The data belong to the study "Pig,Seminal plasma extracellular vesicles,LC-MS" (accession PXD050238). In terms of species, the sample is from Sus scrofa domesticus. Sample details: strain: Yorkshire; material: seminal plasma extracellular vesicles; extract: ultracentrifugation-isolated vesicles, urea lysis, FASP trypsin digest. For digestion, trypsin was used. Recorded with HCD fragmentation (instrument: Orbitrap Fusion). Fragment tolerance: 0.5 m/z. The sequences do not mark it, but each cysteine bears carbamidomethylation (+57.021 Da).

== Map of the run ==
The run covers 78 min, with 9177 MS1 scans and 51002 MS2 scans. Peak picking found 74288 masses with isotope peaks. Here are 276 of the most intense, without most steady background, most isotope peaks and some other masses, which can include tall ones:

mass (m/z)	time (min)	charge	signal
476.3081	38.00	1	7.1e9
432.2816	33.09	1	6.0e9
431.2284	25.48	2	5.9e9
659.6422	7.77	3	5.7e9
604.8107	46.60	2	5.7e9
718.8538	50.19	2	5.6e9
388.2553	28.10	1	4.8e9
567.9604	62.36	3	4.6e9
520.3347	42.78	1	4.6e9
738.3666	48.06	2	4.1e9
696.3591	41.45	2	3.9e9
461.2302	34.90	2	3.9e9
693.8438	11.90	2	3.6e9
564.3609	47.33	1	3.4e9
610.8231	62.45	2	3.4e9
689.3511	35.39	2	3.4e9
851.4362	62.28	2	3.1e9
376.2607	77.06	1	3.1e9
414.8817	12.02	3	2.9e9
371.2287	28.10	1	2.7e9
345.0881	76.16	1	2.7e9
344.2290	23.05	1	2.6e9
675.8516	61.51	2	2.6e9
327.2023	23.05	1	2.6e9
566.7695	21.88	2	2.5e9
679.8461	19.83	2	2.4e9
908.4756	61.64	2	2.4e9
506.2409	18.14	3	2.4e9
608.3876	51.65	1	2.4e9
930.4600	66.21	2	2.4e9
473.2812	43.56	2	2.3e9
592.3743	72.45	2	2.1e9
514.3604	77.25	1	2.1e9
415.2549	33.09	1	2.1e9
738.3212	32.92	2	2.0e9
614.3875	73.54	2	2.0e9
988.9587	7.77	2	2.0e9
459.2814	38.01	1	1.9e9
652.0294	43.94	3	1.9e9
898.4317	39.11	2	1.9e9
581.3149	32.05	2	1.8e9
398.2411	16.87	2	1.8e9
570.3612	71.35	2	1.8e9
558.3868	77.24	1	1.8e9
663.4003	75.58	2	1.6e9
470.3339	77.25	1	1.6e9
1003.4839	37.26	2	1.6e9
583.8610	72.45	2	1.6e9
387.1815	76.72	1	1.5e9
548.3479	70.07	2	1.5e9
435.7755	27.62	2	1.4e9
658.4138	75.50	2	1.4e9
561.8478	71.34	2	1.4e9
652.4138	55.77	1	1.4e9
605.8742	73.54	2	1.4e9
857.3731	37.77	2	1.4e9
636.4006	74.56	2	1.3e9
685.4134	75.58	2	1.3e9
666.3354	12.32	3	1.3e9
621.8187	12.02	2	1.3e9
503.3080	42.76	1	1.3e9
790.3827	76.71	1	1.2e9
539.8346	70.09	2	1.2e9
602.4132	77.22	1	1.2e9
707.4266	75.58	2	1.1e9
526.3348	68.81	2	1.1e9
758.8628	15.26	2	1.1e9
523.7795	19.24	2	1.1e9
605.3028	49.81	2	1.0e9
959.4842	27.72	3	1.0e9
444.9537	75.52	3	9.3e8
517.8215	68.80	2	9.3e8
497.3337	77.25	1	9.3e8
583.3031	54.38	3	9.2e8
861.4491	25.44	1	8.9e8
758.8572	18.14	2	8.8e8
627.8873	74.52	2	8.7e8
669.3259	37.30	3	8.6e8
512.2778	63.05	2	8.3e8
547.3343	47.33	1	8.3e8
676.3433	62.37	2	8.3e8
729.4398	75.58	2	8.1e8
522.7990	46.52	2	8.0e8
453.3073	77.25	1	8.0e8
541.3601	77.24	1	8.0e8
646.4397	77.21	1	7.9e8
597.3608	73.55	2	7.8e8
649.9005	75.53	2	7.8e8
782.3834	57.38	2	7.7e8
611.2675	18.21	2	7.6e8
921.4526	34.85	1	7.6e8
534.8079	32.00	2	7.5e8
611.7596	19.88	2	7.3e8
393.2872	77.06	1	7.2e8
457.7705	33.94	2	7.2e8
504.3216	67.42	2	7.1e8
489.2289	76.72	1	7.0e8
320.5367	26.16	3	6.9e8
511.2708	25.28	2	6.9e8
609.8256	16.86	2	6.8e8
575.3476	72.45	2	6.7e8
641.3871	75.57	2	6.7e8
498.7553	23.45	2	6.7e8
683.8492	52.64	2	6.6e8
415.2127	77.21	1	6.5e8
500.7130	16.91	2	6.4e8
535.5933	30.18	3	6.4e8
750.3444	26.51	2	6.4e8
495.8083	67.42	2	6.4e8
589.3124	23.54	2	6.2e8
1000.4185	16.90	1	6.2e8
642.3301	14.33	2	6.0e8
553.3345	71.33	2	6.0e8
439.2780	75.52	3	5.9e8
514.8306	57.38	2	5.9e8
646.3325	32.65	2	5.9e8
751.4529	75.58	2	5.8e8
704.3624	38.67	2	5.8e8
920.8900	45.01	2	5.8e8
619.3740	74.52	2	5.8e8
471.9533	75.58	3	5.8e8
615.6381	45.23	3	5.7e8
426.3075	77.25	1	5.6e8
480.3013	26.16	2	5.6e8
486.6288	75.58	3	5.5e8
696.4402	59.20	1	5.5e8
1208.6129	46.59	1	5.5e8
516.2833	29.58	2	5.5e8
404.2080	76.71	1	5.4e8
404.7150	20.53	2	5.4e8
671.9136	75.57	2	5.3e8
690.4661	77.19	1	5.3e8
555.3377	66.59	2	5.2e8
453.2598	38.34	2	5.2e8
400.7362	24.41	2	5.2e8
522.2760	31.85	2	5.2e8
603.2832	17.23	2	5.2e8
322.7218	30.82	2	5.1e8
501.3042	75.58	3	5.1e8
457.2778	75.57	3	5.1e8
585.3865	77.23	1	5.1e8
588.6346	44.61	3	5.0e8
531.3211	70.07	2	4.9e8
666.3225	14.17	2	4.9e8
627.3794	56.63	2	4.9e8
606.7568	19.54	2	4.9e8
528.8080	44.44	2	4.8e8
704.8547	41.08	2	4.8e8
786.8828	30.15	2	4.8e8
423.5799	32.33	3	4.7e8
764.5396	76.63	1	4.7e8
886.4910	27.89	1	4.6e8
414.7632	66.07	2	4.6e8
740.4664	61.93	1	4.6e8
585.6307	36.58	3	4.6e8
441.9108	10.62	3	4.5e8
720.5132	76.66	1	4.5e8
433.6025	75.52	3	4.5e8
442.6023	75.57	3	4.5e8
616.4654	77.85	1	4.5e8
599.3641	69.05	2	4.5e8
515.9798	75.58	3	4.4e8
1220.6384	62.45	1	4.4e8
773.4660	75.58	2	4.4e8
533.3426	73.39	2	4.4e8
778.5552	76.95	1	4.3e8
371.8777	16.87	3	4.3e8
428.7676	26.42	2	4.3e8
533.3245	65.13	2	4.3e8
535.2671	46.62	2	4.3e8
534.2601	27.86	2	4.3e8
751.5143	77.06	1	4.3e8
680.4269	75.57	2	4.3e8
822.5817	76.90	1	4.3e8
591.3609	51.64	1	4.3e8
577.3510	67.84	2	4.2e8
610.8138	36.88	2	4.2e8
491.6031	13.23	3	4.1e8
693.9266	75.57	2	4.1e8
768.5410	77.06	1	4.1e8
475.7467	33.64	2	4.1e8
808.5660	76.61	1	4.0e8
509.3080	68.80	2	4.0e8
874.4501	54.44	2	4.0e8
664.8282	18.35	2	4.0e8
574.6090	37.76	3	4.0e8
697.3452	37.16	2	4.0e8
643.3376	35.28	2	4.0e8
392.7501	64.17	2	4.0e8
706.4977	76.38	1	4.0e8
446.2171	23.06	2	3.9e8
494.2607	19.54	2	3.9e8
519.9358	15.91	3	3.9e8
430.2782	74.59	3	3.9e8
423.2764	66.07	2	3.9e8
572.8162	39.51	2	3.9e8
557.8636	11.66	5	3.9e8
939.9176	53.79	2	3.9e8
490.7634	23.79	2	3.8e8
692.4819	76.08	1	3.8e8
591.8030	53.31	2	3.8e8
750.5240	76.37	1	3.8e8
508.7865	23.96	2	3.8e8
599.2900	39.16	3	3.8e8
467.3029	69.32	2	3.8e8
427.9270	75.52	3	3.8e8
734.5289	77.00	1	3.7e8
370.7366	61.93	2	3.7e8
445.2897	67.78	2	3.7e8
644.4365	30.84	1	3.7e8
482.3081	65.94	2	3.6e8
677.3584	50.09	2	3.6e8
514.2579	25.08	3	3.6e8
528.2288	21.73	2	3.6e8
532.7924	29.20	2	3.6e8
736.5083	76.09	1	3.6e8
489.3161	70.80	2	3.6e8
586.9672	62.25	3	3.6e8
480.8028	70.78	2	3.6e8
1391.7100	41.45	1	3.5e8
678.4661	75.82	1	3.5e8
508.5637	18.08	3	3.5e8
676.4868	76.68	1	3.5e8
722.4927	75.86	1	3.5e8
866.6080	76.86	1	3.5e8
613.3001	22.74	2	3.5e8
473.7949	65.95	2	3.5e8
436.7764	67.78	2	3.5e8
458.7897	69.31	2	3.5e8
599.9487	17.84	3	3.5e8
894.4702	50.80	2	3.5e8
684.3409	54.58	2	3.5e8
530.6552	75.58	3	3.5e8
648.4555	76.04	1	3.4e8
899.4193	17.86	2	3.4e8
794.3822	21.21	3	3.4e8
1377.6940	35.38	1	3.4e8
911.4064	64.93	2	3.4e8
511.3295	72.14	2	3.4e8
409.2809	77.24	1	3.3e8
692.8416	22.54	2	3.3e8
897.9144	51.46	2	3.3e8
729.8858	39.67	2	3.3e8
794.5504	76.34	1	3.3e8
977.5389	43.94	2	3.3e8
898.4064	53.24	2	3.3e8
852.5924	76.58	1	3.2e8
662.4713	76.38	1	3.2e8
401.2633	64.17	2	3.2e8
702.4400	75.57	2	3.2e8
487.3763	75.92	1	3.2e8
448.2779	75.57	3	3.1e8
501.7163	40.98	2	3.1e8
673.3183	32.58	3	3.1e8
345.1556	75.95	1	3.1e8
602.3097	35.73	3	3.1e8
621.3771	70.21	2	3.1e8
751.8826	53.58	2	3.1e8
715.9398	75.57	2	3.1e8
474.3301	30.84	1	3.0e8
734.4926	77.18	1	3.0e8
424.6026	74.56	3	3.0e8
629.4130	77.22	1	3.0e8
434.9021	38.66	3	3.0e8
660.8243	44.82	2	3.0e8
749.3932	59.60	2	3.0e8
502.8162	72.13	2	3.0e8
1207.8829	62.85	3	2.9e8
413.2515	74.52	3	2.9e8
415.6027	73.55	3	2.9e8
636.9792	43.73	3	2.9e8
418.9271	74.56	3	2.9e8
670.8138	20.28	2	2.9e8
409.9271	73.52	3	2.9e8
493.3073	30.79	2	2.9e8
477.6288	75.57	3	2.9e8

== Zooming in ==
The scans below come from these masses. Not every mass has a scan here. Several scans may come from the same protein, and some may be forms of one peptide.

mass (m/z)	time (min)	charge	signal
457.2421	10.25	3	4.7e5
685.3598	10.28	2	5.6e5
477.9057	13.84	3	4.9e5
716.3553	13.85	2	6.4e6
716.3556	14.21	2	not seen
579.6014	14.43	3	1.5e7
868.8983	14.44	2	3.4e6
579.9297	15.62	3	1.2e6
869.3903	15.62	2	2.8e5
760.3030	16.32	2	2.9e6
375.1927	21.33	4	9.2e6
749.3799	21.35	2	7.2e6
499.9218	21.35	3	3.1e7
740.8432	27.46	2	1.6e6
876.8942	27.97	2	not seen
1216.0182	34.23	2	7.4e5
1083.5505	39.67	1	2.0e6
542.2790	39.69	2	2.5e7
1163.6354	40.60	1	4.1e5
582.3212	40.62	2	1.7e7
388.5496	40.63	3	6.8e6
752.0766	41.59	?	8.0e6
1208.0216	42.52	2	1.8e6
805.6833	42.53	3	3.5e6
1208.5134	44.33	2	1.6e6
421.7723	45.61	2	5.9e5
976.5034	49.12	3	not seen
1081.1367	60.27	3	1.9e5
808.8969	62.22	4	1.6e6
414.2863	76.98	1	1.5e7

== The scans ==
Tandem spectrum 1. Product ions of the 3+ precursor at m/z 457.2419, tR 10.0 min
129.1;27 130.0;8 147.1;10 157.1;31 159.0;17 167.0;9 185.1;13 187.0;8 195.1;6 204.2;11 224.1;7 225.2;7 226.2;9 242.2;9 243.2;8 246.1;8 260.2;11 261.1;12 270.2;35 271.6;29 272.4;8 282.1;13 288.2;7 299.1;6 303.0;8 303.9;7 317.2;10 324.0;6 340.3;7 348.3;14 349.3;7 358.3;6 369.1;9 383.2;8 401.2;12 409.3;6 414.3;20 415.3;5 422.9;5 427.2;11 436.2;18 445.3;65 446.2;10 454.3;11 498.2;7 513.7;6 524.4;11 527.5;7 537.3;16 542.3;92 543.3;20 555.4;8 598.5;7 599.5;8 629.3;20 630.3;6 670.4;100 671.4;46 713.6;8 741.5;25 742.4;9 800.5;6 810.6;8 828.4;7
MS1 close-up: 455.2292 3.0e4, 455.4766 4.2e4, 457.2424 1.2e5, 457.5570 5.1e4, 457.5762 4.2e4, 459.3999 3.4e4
Marked peaks: 147.1: y1 +K; 204.2: y2 +G; 261.1: y3 +G; 348.3: y4 +S; 445.3: y5 +P; 542.3: y6 +P; 629.3: y7 +S; 270.2: b2 +RI; 454.3: b4 +PS; 670.4: b6 +TD; 741.5: b7 +A; 828.4: b8 +S; 427.2: y5-H2O; 436.2: b4-H2O; 537.3: b5-H2O; 242.2: a2; 129.1: y1-H2O or a1; 555.4: b5 or b11^2; 446.2: y5 isotope; 543.3: y6 isotope; 630.3: y7 isotope; 671.4: b6 isotope; 742.4: b7 isotope
Likeliest peptide: RIPSTDASPPSGGK
Probability: 99%
Also possible: nothing close

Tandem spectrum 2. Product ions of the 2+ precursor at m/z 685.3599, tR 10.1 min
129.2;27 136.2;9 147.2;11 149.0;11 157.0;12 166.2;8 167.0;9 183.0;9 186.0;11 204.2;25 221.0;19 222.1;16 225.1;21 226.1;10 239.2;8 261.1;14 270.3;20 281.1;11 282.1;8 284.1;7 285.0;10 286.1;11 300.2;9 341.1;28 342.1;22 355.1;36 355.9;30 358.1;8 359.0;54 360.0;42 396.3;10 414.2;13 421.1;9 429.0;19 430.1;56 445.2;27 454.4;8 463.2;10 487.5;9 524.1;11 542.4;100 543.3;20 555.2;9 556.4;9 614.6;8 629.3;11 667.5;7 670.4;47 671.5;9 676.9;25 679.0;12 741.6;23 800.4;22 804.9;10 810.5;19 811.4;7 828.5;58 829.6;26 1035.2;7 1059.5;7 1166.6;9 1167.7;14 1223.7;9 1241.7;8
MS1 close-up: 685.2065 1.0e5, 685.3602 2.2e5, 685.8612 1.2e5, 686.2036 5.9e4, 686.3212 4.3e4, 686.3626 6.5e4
Same neutral mass as scan 1, in a different charge state and at about the same time. Shared peaks include that scan's b6, b8, y1, y2, y3, y5, y6 and y7.
Marked peaks: 147.2: y1 +K; 204.2: y2 +G; 261.1: y3 +G; 445.2: y5 +PS; 542.4: y6 +P; 629.3: y7 +S; 270.3: b2 +RI; 454.4: b4 +PS; 670.4: b6 +TD; 828.5: b8 +AS; 463.2: b9^2 +P; 1166.6: b12 +PSG; 1223.7: b13 +G; 810.5: b8-H2O; 129.2: a1 or y1-H2O; 543.3: y6 isotope; 671.5: b6 isotope; 829.6: b8 isotope
Likeliest peptide: RIPSTDASPPSGGK
Probability: 99%
Also possible: nothing close

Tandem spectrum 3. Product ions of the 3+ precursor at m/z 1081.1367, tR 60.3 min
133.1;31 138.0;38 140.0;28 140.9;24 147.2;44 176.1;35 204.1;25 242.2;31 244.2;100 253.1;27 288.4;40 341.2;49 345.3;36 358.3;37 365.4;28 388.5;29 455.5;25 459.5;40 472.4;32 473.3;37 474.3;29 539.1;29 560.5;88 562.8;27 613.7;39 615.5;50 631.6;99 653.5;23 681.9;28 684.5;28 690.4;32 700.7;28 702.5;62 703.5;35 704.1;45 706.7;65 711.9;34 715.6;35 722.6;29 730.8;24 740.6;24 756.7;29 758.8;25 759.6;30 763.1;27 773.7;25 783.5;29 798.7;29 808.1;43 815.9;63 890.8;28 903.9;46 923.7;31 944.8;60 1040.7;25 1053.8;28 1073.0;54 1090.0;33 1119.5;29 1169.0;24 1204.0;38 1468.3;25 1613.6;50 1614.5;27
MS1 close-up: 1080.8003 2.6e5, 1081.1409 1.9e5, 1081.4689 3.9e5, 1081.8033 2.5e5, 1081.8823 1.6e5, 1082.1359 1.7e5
Marked peaks: 147.2: y1 +K; 244.2: y2 +P; 358.3: y3 +N; 459.5: y4 +T; 560.5: y5 +T; 631.6: y6 +A; 702.5: y7 +A; 815.9: y8 +L; 944.8: y9 +E; 1073.0: y10 +Q; 1204.0: y11 +M; 288.4: b3 +GET; 684.5: y7-H2O; 798.7: y8-NH3; 773.7: y14-H2O^2; 1468.3: y26-H2O^2; 703.5: y7 isotope
Likeliest peptide: GETYFM[+15.9949]SCAPSCQAATQMMQELAATTNPK as its M+1 isotope
Probability: 60%
Also possible: GETYFMSCAPSCQAATQM[+15.9949]MQELAATTNPK as its M+1 isotope, probability 25%; something unlisted, probability 15%

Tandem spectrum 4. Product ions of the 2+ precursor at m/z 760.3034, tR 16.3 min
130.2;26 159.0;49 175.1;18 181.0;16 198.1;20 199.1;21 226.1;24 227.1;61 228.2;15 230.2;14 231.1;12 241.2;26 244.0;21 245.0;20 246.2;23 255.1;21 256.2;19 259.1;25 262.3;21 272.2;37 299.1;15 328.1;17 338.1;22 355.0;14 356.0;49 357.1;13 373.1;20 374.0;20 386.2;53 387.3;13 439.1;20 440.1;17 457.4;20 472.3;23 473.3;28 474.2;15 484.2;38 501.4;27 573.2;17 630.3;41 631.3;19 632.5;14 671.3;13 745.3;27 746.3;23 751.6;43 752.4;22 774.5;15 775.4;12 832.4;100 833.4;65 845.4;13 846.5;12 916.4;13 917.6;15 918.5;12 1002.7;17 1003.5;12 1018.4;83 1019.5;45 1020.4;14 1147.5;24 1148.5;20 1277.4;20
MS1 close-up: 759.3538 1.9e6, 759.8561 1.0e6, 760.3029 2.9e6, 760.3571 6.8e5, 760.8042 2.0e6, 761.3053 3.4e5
Marked peaks: 175.1: y1 +R; 272.2: y2 +P; 386.2: y3 +N; 630.3: y5 +ED; 745.3: y6 +D; 832.4: y7 +S; 1018.4: y8 +W; 1147.5: y9 +E; 244.0: b2 +QD; 373.1: b3 +E; 226.1: b2-H2O; 227.1: b2-NH3; 484.2: b4-H2O; 671.3: b5-NH3; 751.6: parent-H2O^2; 159.0: immonium W; 387.3: y3 isotope; 631.3: y5 isotope; 833.4: y7 isotope; 1019.5: y8 isotope; 1148.5: y9 isotope
Likeliest peptide: QDEEWSDEDNPR
Probability: 99%
Also possible: nothing close

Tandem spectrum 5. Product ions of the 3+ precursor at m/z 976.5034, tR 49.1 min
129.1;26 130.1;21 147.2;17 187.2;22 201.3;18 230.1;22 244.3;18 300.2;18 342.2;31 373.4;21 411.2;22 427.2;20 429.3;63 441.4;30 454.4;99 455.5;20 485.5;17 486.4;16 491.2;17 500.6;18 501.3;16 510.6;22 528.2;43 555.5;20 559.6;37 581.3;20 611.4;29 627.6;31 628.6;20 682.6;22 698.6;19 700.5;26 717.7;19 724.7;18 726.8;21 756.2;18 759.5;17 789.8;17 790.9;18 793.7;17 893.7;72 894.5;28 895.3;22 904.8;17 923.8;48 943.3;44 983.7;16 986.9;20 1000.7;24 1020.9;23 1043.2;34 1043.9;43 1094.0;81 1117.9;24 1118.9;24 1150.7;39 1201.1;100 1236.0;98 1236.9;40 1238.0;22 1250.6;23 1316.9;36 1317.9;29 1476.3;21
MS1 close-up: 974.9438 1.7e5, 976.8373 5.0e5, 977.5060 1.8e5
Marked peaks: 627.6: y7; 698.6: y8 +A; 923.8: y10 +PQ; 1020.9: y11 +P; 1117.9: y12 +P; 559.6: y12^2; 1316.9: y15 +GAA; 893.7: y19^2; 943.3: y20^2 +V; 1043.2: y22^2 +SI; 1094.0: y23^2 +T; 1250.6: y26^2 +VTL; 300.2: b3 +SPD; 429.3: b4 +E; 528.2: b5 +V; 611.4: b6-H2O; 1317.9: y15 isotope
Likeliest peptide: SPDEVTLTSIVPTRDGAAPPPQAPGSPGGR
Probability: 90%
Also possible: nothing close

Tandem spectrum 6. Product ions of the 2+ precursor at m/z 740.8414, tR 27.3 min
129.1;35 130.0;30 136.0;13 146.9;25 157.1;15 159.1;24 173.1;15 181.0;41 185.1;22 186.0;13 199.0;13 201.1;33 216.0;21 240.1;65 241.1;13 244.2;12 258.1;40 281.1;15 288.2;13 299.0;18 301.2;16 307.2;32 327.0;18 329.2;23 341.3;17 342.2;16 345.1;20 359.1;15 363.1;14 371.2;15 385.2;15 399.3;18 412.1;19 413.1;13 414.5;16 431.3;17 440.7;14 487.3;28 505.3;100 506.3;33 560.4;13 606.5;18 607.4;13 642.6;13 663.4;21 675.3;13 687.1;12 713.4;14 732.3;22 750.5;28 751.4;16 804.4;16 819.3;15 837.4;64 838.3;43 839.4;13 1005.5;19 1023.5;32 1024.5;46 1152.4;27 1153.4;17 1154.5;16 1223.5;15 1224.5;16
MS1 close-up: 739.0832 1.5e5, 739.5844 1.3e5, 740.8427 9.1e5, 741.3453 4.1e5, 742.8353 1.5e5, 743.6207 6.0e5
Marked peaks: 307.2: y2 +CK; 505.3: y4 +PT; 606.5: y5 +T; 663.4: y6 +G; 750.5: y7 +S; 837.4: y8 +S; 1023.5: y9 +W; 1152.4: y10 +E; 1223.5: y11 +A; 258.1: b3 +GSI; 329.2: b4 +A; 129.1: y1-H2O; 487.3: y4-H2O; 819.3: y8-H2O; 1005.5: y9-H2O; 240.1: b3-H2O; 713.4: b7-H2O; 301.2: a4; 159.1: immonium W; 506.3: y4 isotope; 751.4: y7 isotope; 838.3: y8 isotope; 1153.4: y10 isotope
Likeliest peptide: GSIAEWSSGTPTCK
Probability: 99%
Also possible: nothing close

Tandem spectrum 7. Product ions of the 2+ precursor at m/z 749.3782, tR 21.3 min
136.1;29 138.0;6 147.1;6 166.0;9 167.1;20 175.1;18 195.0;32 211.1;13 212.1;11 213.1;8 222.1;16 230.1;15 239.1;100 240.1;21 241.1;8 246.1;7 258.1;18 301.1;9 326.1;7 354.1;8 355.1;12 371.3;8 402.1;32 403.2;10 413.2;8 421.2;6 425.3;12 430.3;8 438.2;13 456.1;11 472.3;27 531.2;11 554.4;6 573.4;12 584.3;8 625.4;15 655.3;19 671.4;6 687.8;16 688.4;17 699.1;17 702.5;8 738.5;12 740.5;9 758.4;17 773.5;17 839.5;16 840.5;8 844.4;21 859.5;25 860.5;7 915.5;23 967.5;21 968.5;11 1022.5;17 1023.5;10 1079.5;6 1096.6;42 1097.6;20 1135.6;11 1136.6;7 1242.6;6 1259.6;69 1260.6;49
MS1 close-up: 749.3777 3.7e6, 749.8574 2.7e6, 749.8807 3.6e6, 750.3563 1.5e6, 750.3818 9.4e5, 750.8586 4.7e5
Marked peaks: 175.1: y1 +R; 425.3: y3 +LH; 554.4: y4 +E; 625.4: y5 +A; 738.5: y6 +L; 839.5: y7 +T; 967.5: y8 +Q; 1096.6: y9 +E; 1259.6: y10 +Y; 699.1: y11^2 +H; 239.1: b2 +TH; 402.1: b3 +Y; 531.2: b4 +E; 1079.5: y9-NH3; 1242.6: y10-NH3; 211.1: a2; 740.5: parent-H2O^2; 136.1: immonium Y; 403.2: b3 isotope; 840.5: y7 isotope; 968.5: y8 isotope; 1097.6: y9 isotope; 1260.6: y10 isotope
Likeliest peptide: THYEQTLAELHR
Probability: 99%
Also possible: nothing close

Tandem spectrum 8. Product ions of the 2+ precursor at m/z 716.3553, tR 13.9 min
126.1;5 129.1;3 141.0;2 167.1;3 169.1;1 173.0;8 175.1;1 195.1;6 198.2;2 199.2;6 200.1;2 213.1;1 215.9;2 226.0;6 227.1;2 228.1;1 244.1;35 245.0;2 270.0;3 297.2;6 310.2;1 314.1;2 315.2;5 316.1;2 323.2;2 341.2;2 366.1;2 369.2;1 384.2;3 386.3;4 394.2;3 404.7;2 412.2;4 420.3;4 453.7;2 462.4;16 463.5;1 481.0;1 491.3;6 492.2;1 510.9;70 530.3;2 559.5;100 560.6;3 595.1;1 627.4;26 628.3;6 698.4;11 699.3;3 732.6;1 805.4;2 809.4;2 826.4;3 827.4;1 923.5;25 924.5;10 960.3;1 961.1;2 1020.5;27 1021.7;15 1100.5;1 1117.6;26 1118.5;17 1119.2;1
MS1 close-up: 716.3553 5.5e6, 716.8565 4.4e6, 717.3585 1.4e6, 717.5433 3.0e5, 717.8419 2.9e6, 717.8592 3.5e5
Compared with scan 5, the neutral mass is about 1495.79 Da lighter. Recurring here: that scan's y7, y8, y10, y11, y12 and y12^2.
Marked peaks: 175.1: y1 +R; 386.3: y4 +PGG; 530.3: y6 +GS; 627.4: y7 +P; 698.4: y8 +A; 826.4: y9 +Q; 923.5: y10 +P; 462.4: y10^2; 1020.5: y11 +P; 510.9: y11^2; 1117.6: y12 +P; 559.5: y12^2; 173.0: b2 +DG; 244.1: b3 +A; 315.2: b4 +A; 412.2: b5 +P; 805.4: b9; 226.0: b3-H2O; 297.2: b4-H2O; 394.2: b5-H2O; 491.3: b6-H2O; 384.2: a5; 492.2: b6-H2O isotope; 628.3: y7 isotope; 699.3: y8 isotope; 827.4: y9 isotope; 924.5: y10 isotope; 1021.7: y11 isotope; 1118.5: y12 isotope
Likeliest peptide: DGAAPPPQAPGSPGGR
Probability: 99%
Also possible: nothing close

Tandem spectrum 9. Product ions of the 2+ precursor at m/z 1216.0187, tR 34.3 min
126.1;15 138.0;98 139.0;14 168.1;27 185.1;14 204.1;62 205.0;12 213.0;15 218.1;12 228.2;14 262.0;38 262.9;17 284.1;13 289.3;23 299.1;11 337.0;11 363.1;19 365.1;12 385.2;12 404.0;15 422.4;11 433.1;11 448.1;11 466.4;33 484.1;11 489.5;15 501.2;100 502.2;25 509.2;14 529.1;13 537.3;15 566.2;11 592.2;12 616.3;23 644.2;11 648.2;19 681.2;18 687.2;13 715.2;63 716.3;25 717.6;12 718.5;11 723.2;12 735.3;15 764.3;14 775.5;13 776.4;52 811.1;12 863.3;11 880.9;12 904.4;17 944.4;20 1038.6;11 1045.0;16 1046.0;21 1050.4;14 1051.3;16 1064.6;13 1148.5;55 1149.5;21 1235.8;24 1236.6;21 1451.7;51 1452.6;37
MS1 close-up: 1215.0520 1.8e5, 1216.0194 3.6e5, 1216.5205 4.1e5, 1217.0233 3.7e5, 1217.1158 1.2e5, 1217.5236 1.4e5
Marked peaks: 218.1: y2 +AK; 289.3: y3 +A; 501.2: y5 +PD; 616.3: y6 +D; 776.4: y7 +C; 904.4: y8 +Q; 1148.5: y10 +PF; 1451.7: y13 +SES; 863.3: b8-H2O; 1050.4: b10-NH3; 537.3: a5; 502.2: y5 isotope; 1149.5: y10 isotope; 1452.6: y13 isotope
Likeliest peptide: GISCM[+15.9949]NTTVSESPFQCDPDAAK
Probability: 99%
Also possible: nothing close

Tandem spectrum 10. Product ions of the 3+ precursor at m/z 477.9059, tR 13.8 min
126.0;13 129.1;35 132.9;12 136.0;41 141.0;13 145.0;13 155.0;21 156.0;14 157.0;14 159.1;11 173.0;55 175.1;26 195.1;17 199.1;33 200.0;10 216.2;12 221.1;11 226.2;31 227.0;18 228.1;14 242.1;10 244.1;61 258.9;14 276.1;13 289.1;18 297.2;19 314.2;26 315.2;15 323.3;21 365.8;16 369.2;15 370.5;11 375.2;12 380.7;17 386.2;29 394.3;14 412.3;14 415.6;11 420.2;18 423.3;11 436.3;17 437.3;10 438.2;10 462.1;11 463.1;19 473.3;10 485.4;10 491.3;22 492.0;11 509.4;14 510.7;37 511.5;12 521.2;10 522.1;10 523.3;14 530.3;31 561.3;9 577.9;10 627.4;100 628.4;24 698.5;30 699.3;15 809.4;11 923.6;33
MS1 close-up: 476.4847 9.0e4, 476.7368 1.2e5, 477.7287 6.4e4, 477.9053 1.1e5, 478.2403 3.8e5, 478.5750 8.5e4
Same neutral mass as scan 8, in a different charge state and at about the same time. Recurring here: that scan's b5, y1, y4, y6, y7, y8, y10 and y11^2.
Marked peaks: 175.1: y1 +R; 289.1: y3 +GG; 386.2: y4 +P; 473.3: y5 +S; 530.3: y6 +G; 627.4: y7 +P; 314.2: y7^2; 698.5: y8 +A; 923.6: y10 +PQ; 510.7: y11^2 +P; 173.0: b2 +DG; 244.1: b3 +A; 412.3: b5 +AP; 369.2: y4-NH3; 809.4: y9-NH3; 226.2: b3-H2O; 216.2: a3; 394.3: b9-H2O^2 or b5-H2O; 628.4: y7 isotope; 699.3: y8 isotope
Likeliest peptide: DGAAPPPQAPGSPGGR
Probability: 99%
Also possible: nothing close

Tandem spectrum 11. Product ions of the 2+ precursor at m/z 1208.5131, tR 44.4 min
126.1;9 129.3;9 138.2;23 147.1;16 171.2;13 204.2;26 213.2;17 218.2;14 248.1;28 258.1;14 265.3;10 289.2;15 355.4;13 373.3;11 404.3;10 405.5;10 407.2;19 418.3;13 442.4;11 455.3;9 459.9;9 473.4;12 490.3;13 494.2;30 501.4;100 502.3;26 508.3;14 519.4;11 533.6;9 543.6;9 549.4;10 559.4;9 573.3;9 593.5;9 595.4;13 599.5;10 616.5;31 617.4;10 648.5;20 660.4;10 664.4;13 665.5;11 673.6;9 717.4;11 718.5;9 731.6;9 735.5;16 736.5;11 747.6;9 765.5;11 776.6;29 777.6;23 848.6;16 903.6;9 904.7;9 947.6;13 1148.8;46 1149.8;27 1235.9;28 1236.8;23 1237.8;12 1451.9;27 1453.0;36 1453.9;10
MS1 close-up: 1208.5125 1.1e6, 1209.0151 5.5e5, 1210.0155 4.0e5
Against scan 9, this peptide measures about 15.01 Da lighter. Recurring here: that scan's y2, y3, y5, y6, y7, y10 and y13.
Marked peaks: 147.1: y1 +K; 218.2: y2 +A; 289.2: y3 +A; 404.3: y4 +D; 501.4: y5 +P; 616.5: y6 +D; 776.6: y7 +C; 1148.8: y10 +PFQ; 1235.9: y11 +S; 1451.9: y13 +SE; 171.2: b2 +GI; 258.1: b3 +S; 418.3: b4 +C; 549.4: b5 +M; 664.4: b6 +N[+0.9840]; 765.5: b7 +T; 129.3: y1-H2O; 599.5: y6-NH3; 848.6: b8-H2O; 947.6: b9-H2O; 502.3: y5 isotope; 617.4: y6 isotope; 1149.8: y10 isotope; 1236.8: y11 isotope
Likeliest peptide: GISCMN[+0.9840]TTVSESPFQCDPDAAK
Probability: 98%
Also possible: nothing close

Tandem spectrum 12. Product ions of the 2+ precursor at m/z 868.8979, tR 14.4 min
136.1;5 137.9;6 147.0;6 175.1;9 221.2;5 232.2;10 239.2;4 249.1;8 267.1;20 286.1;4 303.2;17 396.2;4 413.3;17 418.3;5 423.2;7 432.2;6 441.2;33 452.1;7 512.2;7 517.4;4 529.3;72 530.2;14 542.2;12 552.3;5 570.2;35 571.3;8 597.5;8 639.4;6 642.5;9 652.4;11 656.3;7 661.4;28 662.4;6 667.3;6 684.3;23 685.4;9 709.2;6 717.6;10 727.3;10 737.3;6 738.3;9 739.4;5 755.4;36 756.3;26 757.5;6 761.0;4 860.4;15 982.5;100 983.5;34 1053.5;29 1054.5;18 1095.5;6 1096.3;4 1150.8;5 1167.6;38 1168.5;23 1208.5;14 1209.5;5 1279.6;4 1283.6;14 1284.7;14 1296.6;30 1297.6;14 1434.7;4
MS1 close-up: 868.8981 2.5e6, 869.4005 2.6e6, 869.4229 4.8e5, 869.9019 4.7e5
Marked peaks: 232.2: y2 +GR; 303.2: y3 +A; 432.2: y4 +E; 529.3: y5 +P; 642.5: y6 +I; 982.5: y9 +PEN; 1053.5: y10 +A; 1167.6: y11 +N; 1296.6: y12 +E; 717.6: y13^2 +H; 441.2: b4; 570.2: b5 +E; 684.3: b6 +N; 755.4: b7 +A; 1095.5: b10 +PEN; 1208.5: b11 +I; 1434.7: b13 +PE; 512.2: y5-NH3; 1279.6: y12-NH3; 286.1: b3-H2O; 423.2: b4-H2O; 552.3: b5-H2O; 667.3: b6-NH3; 737.3: b7-H2O; 147.0: a2; 413.3: a4; 542.2: a5; 656.3: a6; 727.3: a7; 175.1: b2 or y1; 738.3: b7-NH3 or y7-H2O; 530.2: y5 isotope; 571.3: b5 isotope; 685.4: b6 isotope; 983.5: y9 isotope; 1054.5: y10 isotope; 1096.3: b10 isotope; 1168.5: y11 isotope; 1209.5: b11 isotope; 1297.6: y12 isotope
Likeliest peptide: SSEHENAPENIPEAGR
Probability: 99%
Also possible: nothing close

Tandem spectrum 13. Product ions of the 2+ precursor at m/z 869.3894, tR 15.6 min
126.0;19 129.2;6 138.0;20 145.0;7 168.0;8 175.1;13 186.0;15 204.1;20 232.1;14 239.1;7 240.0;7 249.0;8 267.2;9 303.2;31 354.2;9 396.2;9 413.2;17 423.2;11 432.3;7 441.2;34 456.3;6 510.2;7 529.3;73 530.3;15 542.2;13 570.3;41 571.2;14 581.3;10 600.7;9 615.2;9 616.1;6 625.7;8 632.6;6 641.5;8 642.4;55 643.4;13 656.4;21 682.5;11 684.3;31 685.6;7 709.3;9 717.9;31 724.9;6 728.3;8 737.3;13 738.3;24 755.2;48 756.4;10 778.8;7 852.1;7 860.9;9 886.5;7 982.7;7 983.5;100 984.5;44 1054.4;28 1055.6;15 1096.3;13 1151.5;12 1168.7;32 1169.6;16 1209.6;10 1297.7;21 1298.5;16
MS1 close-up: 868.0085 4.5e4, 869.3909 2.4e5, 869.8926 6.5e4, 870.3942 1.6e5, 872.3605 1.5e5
Compared with scan 12, this peptide measures about 0.98 Da heavier. Shared peaks include that scan's b6, b7, y2, y3, y4, y5, y6 and y13^2.
Marked peaks: 232.1: y2 +GR; 303.2: y3 +A; 432.3: y4 +E; 529.3: y5 +P; 642.4: y6 +I; 886.5: y8 +EN[+0.9840]; 983.5: y9 +P; 1054.4: y10 +A; 1168.7: y11 +N; 1297.7: y12 +E; 717.9: y13^2 +H; 441.2: b4; 570.3: b5 +E; 684.3: b6 +N; 755.2: b7 +A; 1096.3: b10 +PEN[+0.9840]; 1209.6: b11 +I; 1151.5: y11-NH3; 423.2: b4-H2O; 737.3: b7-H2O; 738.3: b7-NH3; 413.2: a4; 542.2: a5; 656.4: a6; 175.1: y1 or b2; 530.3: y5 isotope; 571.2: b5 isotope; 643.4: y6 isotope; 756.4: b7 isotope; 984.5: y9 isotope; 1055.6: y10 isotope; 1169.6: y11 isotope
Likeliest peptide: SSEHENAPEN[+0.9840]IPEAGR
Probability: 98%
Also possible: nothing close

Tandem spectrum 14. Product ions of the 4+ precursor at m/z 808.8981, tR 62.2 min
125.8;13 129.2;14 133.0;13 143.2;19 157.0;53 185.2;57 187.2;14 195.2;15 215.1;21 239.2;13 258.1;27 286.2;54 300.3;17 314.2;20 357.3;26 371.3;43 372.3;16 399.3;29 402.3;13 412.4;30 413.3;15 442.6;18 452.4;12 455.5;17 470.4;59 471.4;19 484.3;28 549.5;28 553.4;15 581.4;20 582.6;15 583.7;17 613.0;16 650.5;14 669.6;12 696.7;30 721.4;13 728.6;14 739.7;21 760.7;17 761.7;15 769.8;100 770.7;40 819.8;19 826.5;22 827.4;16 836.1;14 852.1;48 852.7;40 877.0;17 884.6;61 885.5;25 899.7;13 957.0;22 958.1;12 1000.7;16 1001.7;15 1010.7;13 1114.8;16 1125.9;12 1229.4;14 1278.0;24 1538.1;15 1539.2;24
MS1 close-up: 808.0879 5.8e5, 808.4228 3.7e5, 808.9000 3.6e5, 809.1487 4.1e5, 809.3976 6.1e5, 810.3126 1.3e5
Marked peaks: 412.4: y3 +HQK; 549.5: y4 +H; 696.7: y5 +F; 1010.7: y7 +KW; 1125.9: y8 +D; 613.0: y9^2 +V; 1538.1: y12 +PTD; 769.8: y12^2; 819.8: y20^3; 852.1: y21^3 +P; 185.2: b2 +AI; 399.3: b4 +VD; 470.4: b5 +A; 583.7: b6 +L; 452.4: b5-H2O; 157.0: a2; 371.3: a4; 471.4: b5 isotope
Likeliest peptide: AIVDALPPPCESACTIPTDVDKWFHHQK
Probability: 90%
Also possible: nothing close

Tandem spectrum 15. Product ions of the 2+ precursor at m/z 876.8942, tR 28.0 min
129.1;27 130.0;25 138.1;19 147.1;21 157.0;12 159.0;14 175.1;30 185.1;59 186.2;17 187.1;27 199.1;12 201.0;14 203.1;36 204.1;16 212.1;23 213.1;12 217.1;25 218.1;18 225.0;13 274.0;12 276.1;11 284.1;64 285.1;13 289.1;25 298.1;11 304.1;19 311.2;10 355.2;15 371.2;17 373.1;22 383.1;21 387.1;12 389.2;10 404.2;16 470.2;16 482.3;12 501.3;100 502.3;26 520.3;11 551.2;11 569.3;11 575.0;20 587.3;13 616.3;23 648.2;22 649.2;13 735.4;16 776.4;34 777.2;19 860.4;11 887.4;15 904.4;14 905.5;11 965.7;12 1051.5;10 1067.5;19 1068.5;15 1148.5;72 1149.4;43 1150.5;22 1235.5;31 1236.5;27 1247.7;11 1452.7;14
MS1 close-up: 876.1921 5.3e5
Relative to scan 11, this peptide measures about 663.24 Da lighter. The peaks in common include that scan's y2, y3, y4, y5, y6, y7, y10 and y11.
Marked peaks: 147.1: y1 +K; 218.1: y2 +A; 289.1: y3 +A; 404.2: y4 +D; 501.3: y5 +P; 616.3: y6 +D; 776.4: y7 +C; 904.4: y8 +Q; 1051.5: y9 +F; 1148.5: y10 +P; 575.0: y10^2; 1235.5: y11 +S; 203.1: b2 +TT; 389.2: b4 +VS; 129.1: y1-H2O; 185.1: b2-H2O; 284.1: b3-H2O; 371.2: b4-H2O; 587.3: b6-H2O; 175.1: a2; 502.3: y5 isotope; 777.2: y7 isotope; 1149.4: y10 isotope; 1236.5: y11 isotope
Likeliest peptide: TTVSESPFQCDPDAAK
Probability: 99%
Also possible: nothing close

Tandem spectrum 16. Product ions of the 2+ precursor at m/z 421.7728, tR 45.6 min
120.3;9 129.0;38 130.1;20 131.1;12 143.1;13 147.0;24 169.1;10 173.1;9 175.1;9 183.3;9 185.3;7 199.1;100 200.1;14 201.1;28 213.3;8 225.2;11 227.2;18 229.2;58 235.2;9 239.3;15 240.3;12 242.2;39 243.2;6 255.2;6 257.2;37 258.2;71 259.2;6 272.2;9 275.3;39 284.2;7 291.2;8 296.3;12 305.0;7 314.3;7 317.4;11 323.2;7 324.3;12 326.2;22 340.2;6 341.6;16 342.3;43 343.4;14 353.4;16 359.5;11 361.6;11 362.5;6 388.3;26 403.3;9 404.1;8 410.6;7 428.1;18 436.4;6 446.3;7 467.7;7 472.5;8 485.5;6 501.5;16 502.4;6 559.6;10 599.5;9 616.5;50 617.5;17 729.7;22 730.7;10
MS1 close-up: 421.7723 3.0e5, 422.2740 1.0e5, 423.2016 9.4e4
Marked peaks: 147.0: y1 +K; 317.4: y3 +AV; 388.3: y4 +A; 501.5: y5 +L; 616.5: y6 +D; 729.7: y7 +L; 227.2: b2 +LL; 342.3: b3 +D; 129.0: y1-H2O; 324.3: b3-H2O; 199.1: a2; 314.3: a3; 502.4: y5 isotope; 617.5: y6 isotope; 730.7: y7 isotope
Likeliest peptide: LLDLAAVK
Probability: 60%
Also possible: IVELLQK, probability 30%

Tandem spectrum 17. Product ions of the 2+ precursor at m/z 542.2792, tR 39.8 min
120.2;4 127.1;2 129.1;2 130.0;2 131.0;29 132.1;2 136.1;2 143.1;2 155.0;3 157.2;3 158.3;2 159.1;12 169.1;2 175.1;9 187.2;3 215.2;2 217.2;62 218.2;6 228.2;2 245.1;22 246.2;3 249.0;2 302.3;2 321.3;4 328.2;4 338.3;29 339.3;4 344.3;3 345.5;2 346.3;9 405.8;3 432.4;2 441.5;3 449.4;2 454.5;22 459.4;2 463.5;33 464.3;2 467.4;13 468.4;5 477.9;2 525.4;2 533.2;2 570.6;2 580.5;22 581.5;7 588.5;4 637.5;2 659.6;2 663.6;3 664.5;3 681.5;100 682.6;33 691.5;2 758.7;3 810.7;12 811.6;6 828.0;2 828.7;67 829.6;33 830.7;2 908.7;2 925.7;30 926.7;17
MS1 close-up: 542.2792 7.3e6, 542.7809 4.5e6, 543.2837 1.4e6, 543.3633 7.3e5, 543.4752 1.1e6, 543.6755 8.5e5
Marked peaks: 175.1: y1 +R; 338.3: y2 +Y; 467.4: y3 +E; 580.5: y4 +L; 681.5: y5 +T; 828.7: y6 +F; 925.7: y7 +P; 463.5: y7^2; 159.1: b2 +SA; 157.2: y1-H2O; 321.3: y2-NH3; 449.4: y3-H2O; 663.6: y5-H2O; 810.7: y6-H2O; 454.5: y7-H2O^2; 131.0: a2; 120.2: immonium F; 136.1: immonium Y; 468.4: y3 isotope; 581.5: y4 isotope; 682.6: y5 isotope; 829.6: y6 isotope; 926.7: y7 isotope
Likeliest peptide: SAPFTLEYR
Probability: 99%
Also possible: nothing close

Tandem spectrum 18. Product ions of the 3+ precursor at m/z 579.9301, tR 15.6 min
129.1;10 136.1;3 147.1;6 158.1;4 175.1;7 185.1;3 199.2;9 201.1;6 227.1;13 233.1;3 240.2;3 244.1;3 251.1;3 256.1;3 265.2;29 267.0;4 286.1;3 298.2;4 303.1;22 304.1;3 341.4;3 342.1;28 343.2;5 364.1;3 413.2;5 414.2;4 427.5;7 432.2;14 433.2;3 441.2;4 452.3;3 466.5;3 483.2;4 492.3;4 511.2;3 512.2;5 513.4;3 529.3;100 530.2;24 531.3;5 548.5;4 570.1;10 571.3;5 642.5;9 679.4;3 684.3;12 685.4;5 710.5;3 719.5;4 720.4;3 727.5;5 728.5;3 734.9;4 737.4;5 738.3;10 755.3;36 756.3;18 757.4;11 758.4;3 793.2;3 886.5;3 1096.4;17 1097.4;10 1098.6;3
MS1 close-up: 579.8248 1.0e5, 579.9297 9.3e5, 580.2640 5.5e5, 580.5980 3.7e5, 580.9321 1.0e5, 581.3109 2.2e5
Same neutral mass as scan 13, in a different charge state and at about the same time. Shared peaks include scan 13's b6, b7, b10, y3, y4, y5, y6 and y8.
Marked peaks: 303.1: y3 +AGR; 432.2: y4 +E; 529.3: y5 +P; 265.2: y5^2; 642.5: y6 +I; 757.4: y7 +N[+0.9840]; 886.5: y8 +E; 492.3: y9^2 +P; 441.2: b4; 570.1: b5 +E; 684.3: b6 +N; 755.3: b7 +A; 1096.4: b10 +PEN[+0.9840]; 512.2: y5-NH3; 737.4: b7-H2O; 738.3: b7-NH3; 147.1: a2; 413.2: a4; 433.2: y4 isotope; 530.2: y5 isotope; 685.4: b6 isotope; 756.3: b7 isotope; 758.4: y7 isotope; 1097.4: b10 isotope
Likeliest peptide: SSEHENAPEN[+0.9840]IPEAGR
Probability: 99%
Also possible: nothing close

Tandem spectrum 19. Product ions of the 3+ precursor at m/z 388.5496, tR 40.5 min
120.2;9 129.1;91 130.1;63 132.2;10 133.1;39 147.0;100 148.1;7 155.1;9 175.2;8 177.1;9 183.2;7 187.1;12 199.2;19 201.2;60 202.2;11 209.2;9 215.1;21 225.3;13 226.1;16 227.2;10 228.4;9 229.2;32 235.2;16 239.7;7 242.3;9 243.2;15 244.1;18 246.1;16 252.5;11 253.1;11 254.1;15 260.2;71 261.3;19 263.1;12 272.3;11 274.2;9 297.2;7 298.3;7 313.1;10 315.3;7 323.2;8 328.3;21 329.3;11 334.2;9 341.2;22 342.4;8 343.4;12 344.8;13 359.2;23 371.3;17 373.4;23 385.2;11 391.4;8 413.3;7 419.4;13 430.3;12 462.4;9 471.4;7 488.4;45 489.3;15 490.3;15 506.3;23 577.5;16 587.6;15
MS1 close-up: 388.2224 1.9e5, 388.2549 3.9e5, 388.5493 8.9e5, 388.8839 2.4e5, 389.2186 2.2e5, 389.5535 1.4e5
Marked peaks: 147.0: y1 +K; 260.2: y2 +I; 373.4: y3 +I; 488.4: y4 +D; 244.1: b2 +DK; 359.2: b3 +D; 506.3: b4 +F; 129.1: y1-H2O; 242.3: y2-H2O; 243.2: y2-NH3; 471.4: y4-NH3; 226.1: b2-H2O; 341.2: b3-H2O; 120.2: immonium F
Likeliest peptide: DKDFAVDIIK
Probability: 99%
Also possible: nothing close

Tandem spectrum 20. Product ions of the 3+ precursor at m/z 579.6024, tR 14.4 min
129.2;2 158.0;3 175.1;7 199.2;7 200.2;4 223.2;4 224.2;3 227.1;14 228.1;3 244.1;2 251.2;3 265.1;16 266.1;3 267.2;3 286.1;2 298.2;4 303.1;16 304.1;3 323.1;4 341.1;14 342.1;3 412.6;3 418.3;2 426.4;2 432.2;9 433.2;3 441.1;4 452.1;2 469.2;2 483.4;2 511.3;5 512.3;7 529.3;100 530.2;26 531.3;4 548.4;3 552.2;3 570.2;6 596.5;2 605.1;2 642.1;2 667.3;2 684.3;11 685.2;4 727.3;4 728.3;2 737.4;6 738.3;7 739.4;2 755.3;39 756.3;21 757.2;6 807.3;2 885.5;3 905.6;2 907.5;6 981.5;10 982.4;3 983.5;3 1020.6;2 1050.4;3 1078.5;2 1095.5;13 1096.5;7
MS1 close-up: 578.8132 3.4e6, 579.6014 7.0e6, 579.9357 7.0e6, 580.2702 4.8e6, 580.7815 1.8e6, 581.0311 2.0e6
Same neutral mass as scan 12, in a different charge state and at about the same time. Shared peaks include scan 12's b4, b5, b6, b7, b10, y3, y4 and y5.
Marked peaks: 303.1: y3 +AGR; 432.2: y4 +E; 529.3: y5 +P; 265.1: y5^2; 885.5: y8 +ENI; 441.1: b4; 570.2: b5 +E; 684.3: b6 +N; 755.3: b7 +A; 981.5: b9 +PE; 1095.5: b10 +N; 548.4: b10^2; 511.3: y5-H2O; 552.2: b5-H2O; 727.3: a7; 433.2: y4 isotope; 530.2: y5 isotope; 685.2: b6 isotope; 1096.5: b10 isotope
Likeliest peptide: SSEHENAPENIPEAGR
Probability: 99%
Also possible: nothing close

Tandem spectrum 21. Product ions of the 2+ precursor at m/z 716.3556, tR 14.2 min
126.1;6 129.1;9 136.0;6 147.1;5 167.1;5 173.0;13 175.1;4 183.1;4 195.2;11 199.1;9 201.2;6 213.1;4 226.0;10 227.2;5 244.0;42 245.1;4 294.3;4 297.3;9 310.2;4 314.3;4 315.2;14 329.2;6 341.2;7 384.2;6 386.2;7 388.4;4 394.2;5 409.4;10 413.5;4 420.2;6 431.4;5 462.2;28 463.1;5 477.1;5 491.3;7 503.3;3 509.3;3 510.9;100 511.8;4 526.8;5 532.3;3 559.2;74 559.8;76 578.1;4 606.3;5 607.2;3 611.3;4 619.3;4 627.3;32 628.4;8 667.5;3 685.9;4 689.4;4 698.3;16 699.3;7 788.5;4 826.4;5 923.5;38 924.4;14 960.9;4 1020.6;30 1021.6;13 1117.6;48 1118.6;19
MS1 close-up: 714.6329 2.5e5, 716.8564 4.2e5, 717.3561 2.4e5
The same precursor as scan 8 and at about the same time. The peaks in common include that scan's y8, y9, y10, y10^2, y11, y11^2, y12 and y12^2.
Marked peaks: 175.1: y1 +R; 386.2: y4 +PGG; 627.3: y7 +PGS; 698.3: y8 +A; 826.4: y9 +Q; 923.5: y10 +P; 462.2: y10^2; 1020.6: y11 +P; 510.9: y11^2; 1117.6: y12 +P; 559.2: y12^2; 173.0: b2 +DG; 244.0: b3 +A; 315.2: b4 +A; 509.3: b6 +PP; 606.3: b7 +P; 226.0: b3-H2O; 394.2: b5-H2O; 491.3: b6-H2O; 384.2: a5; 628.4: y7 isotope; 699.3: y8 isotope; 924.4: y10 isotope; 1021.6: y11 isotope; 1118.6: y12 isotope
Likeliest peptide: DGAAPPPQAPGSPGGR
Probability: 99%
Also possible: nothing close

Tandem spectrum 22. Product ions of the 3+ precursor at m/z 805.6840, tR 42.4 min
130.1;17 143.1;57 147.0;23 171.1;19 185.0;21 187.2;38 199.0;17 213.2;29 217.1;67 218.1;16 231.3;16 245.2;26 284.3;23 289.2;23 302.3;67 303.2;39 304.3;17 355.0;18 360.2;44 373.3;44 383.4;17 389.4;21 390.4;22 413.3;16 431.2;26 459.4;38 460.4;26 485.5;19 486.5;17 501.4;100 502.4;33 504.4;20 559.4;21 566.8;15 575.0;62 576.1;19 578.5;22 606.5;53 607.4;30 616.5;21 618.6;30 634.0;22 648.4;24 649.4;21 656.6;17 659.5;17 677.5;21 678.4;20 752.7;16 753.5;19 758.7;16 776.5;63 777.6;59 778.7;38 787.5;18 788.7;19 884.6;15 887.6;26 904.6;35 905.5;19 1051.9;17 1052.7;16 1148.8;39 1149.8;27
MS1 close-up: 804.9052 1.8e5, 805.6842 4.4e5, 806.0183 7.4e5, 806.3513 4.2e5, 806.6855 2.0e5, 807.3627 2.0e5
Against scan 11, this peptide measures about 0.98 Da lighter. Recurring here: that scan's b2, y3, y5, y6, y7 and y10.
Marked peaks: 289.2: y3 +AAK; 501.4: y5 +PD; 616.5: y6 +D; 776.5: y7 +C; 904.6: y8 +Q; 1148.8: y10 +PF; 575.0: y10^2; 618.6: y11^2 +S; 171.1: b2 +GI; 887.6: y8-NH3; 143.1: a2; 390.4: a4; 502.4: y5 isotope; 905.5: y8 isotope; 1149.8: y10 isotope
Likeliest peptide: GISCMNTTVSESPFQCDPDAAK
Probability: 99%
Also possible: nothing close

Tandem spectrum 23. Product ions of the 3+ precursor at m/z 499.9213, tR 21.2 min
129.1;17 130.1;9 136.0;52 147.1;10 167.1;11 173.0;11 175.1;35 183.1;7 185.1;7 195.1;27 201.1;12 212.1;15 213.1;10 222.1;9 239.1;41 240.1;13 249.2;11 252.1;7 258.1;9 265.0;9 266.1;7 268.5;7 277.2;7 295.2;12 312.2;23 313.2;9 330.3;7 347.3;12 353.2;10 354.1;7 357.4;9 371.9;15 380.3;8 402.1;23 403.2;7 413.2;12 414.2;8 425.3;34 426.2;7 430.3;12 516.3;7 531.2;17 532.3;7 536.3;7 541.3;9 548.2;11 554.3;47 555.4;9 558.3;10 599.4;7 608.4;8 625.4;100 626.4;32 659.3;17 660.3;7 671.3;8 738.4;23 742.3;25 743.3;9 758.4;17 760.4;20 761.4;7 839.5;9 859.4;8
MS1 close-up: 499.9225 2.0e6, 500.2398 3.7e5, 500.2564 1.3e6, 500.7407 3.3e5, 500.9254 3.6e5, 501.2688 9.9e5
The same neutral mass as scan 7, at another charge and at about the same time. Shared peaks include that scan's b3, b4, y1, y3, y4, y5, y6 and y7.
Marked peaks: 175.1: y1 +R; 312.2: y2 +H; 425.3: y3 +L; 554.3: y4 +E; 625.4: y5 +A; 738.4: y6 +L; 839.5: y7 +T; 239.1: b2 +TH; 402.1: b3 +Y; 531.2: b4 +E; 659.3: b5 +Q; 330.3: b5^2; 760.4: b6 +T; 536.3: y4-H2O; 742.3: b6-H2O; 371.9: b6-H2O^2; 136.0: immonium Y; 403.2: b3 isotope; 426.2: y3 isotope; 532.3: b4 isotope; 555.4: y4 isotope; 626.4: y5 isotope; 660.3: b5 isotope; 743.3: b6-H2O isotope; 761.4: b6 isotope
Likeliest peptide: THYEQTLAELHR
Probability: 99%
Also possible: nothing close

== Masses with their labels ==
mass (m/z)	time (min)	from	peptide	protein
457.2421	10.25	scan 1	RIPSTDASPPSGGK	RAB22A
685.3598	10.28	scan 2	RIPSTDASPPSGGK	RAB22A
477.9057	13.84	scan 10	DGAAPPPQAPGSPGGR	PACSIN3
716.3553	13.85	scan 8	DGAAPPPQAPGSPGGR	PACSIN3
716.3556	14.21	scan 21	DGAAPPPQAPGSPGGR	PACSIN3
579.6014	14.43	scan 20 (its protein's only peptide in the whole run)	SSEHENAPENIPEAGR	PDZK1IP1 (rests on one peptide)
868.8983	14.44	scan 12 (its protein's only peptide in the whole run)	SSEHENAPENIPEAGR	PDZK1IP1 (rests on one peptide)
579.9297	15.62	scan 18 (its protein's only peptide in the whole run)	SSEHENAPEN[+0.9840]IPEAGR	PDZK1IP1 (rests on one peptide)
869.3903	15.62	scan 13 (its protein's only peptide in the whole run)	SSEHENAPEN[+0.9840]IPEAGR	PDZK1IP1 (rests on one peptide)
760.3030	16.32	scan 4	QDEEWSDEDNPR	PACSIN3
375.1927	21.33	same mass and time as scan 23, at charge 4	THYEQTLAELHR	PACSIN3
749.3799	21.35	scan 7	THYEQTLAELHR	PACSIN3
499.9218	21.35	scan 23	THYEQTLAELHR	PACSIN3
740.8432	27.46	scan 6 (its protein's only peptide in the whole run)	GSIAEWSSGTPTCK	Sushi domain-containing protein (A0A8D1QWR6) (rests on one peptide)
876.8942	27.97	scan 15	TTVSESPFQCDPDAAK	PPA1
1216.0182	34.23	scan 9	GISCM[+15.9949]NTTVSESPFQCDPDAAK	PPA1
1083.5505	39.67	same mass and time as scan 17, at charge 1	SAPFTLEYR	PPA1
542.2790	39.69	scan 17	SAPFTLEYR	PPA1
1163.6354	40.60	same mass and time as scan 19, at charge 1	DKDFAVDIIK	PPA1
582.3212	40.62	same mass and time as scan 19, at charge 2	DKDFAVDIIK	PPA1
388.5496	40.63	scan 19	DKDFAVDIIK	PPA1
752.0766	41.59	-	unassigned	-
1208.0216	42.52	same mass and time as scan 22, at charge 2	GISCMNTTVSESPFQCDPDAAK	PPA1
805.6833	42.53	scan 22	GISCMNTTVSESPFQCDPDAAK	PPA1
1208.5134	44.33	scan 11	GISCMN[+0.9840]TTVSESPFQCDPDAAK	PPA1
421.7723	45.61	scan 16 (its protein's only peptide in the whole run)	LLDLAAVK (uncertain)	Nucleotide-binding oligomerization domain-containing protein 2 (A0A8D0VLL6), if the peptide is right (rests on one peptide)
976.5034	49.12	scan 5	SPDEVTLTSIVPTRDGAAPPPQAPGSPGGR	PACSIN3
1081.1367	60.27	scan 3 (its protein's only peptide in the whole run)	GETYFM[+15.9949]SCAPSCQAATQMMQELAATTNPK as its M+1 isotope (site uncertain)	UPAR/Ly6 domain-containing protein (A0A4X1UV07) (rests on one peptide)
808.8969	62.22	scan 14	AIVDALPPPCESACTIPTDVDKWFHHQK	PPA1
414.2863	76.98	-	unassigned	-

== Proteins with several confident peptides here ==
- Scans 4, 5, 7, 8, 10, 21 and 23: 4 peptides of Protein kinase C and casein kinase substrate in neurons 3 (PACSIN3, A0A4X1VLI6). These scans cover residues 281-292 and 396-437 of its 501 residues.
- Scans 9, 11, 14, 15, 17, 19 and 22: 5 peptides of inorganic diphosphatase (PPA1, A0A4X1TE56). These scans cover residues 10-18, 212-221 and 239-288 of its 289 residues.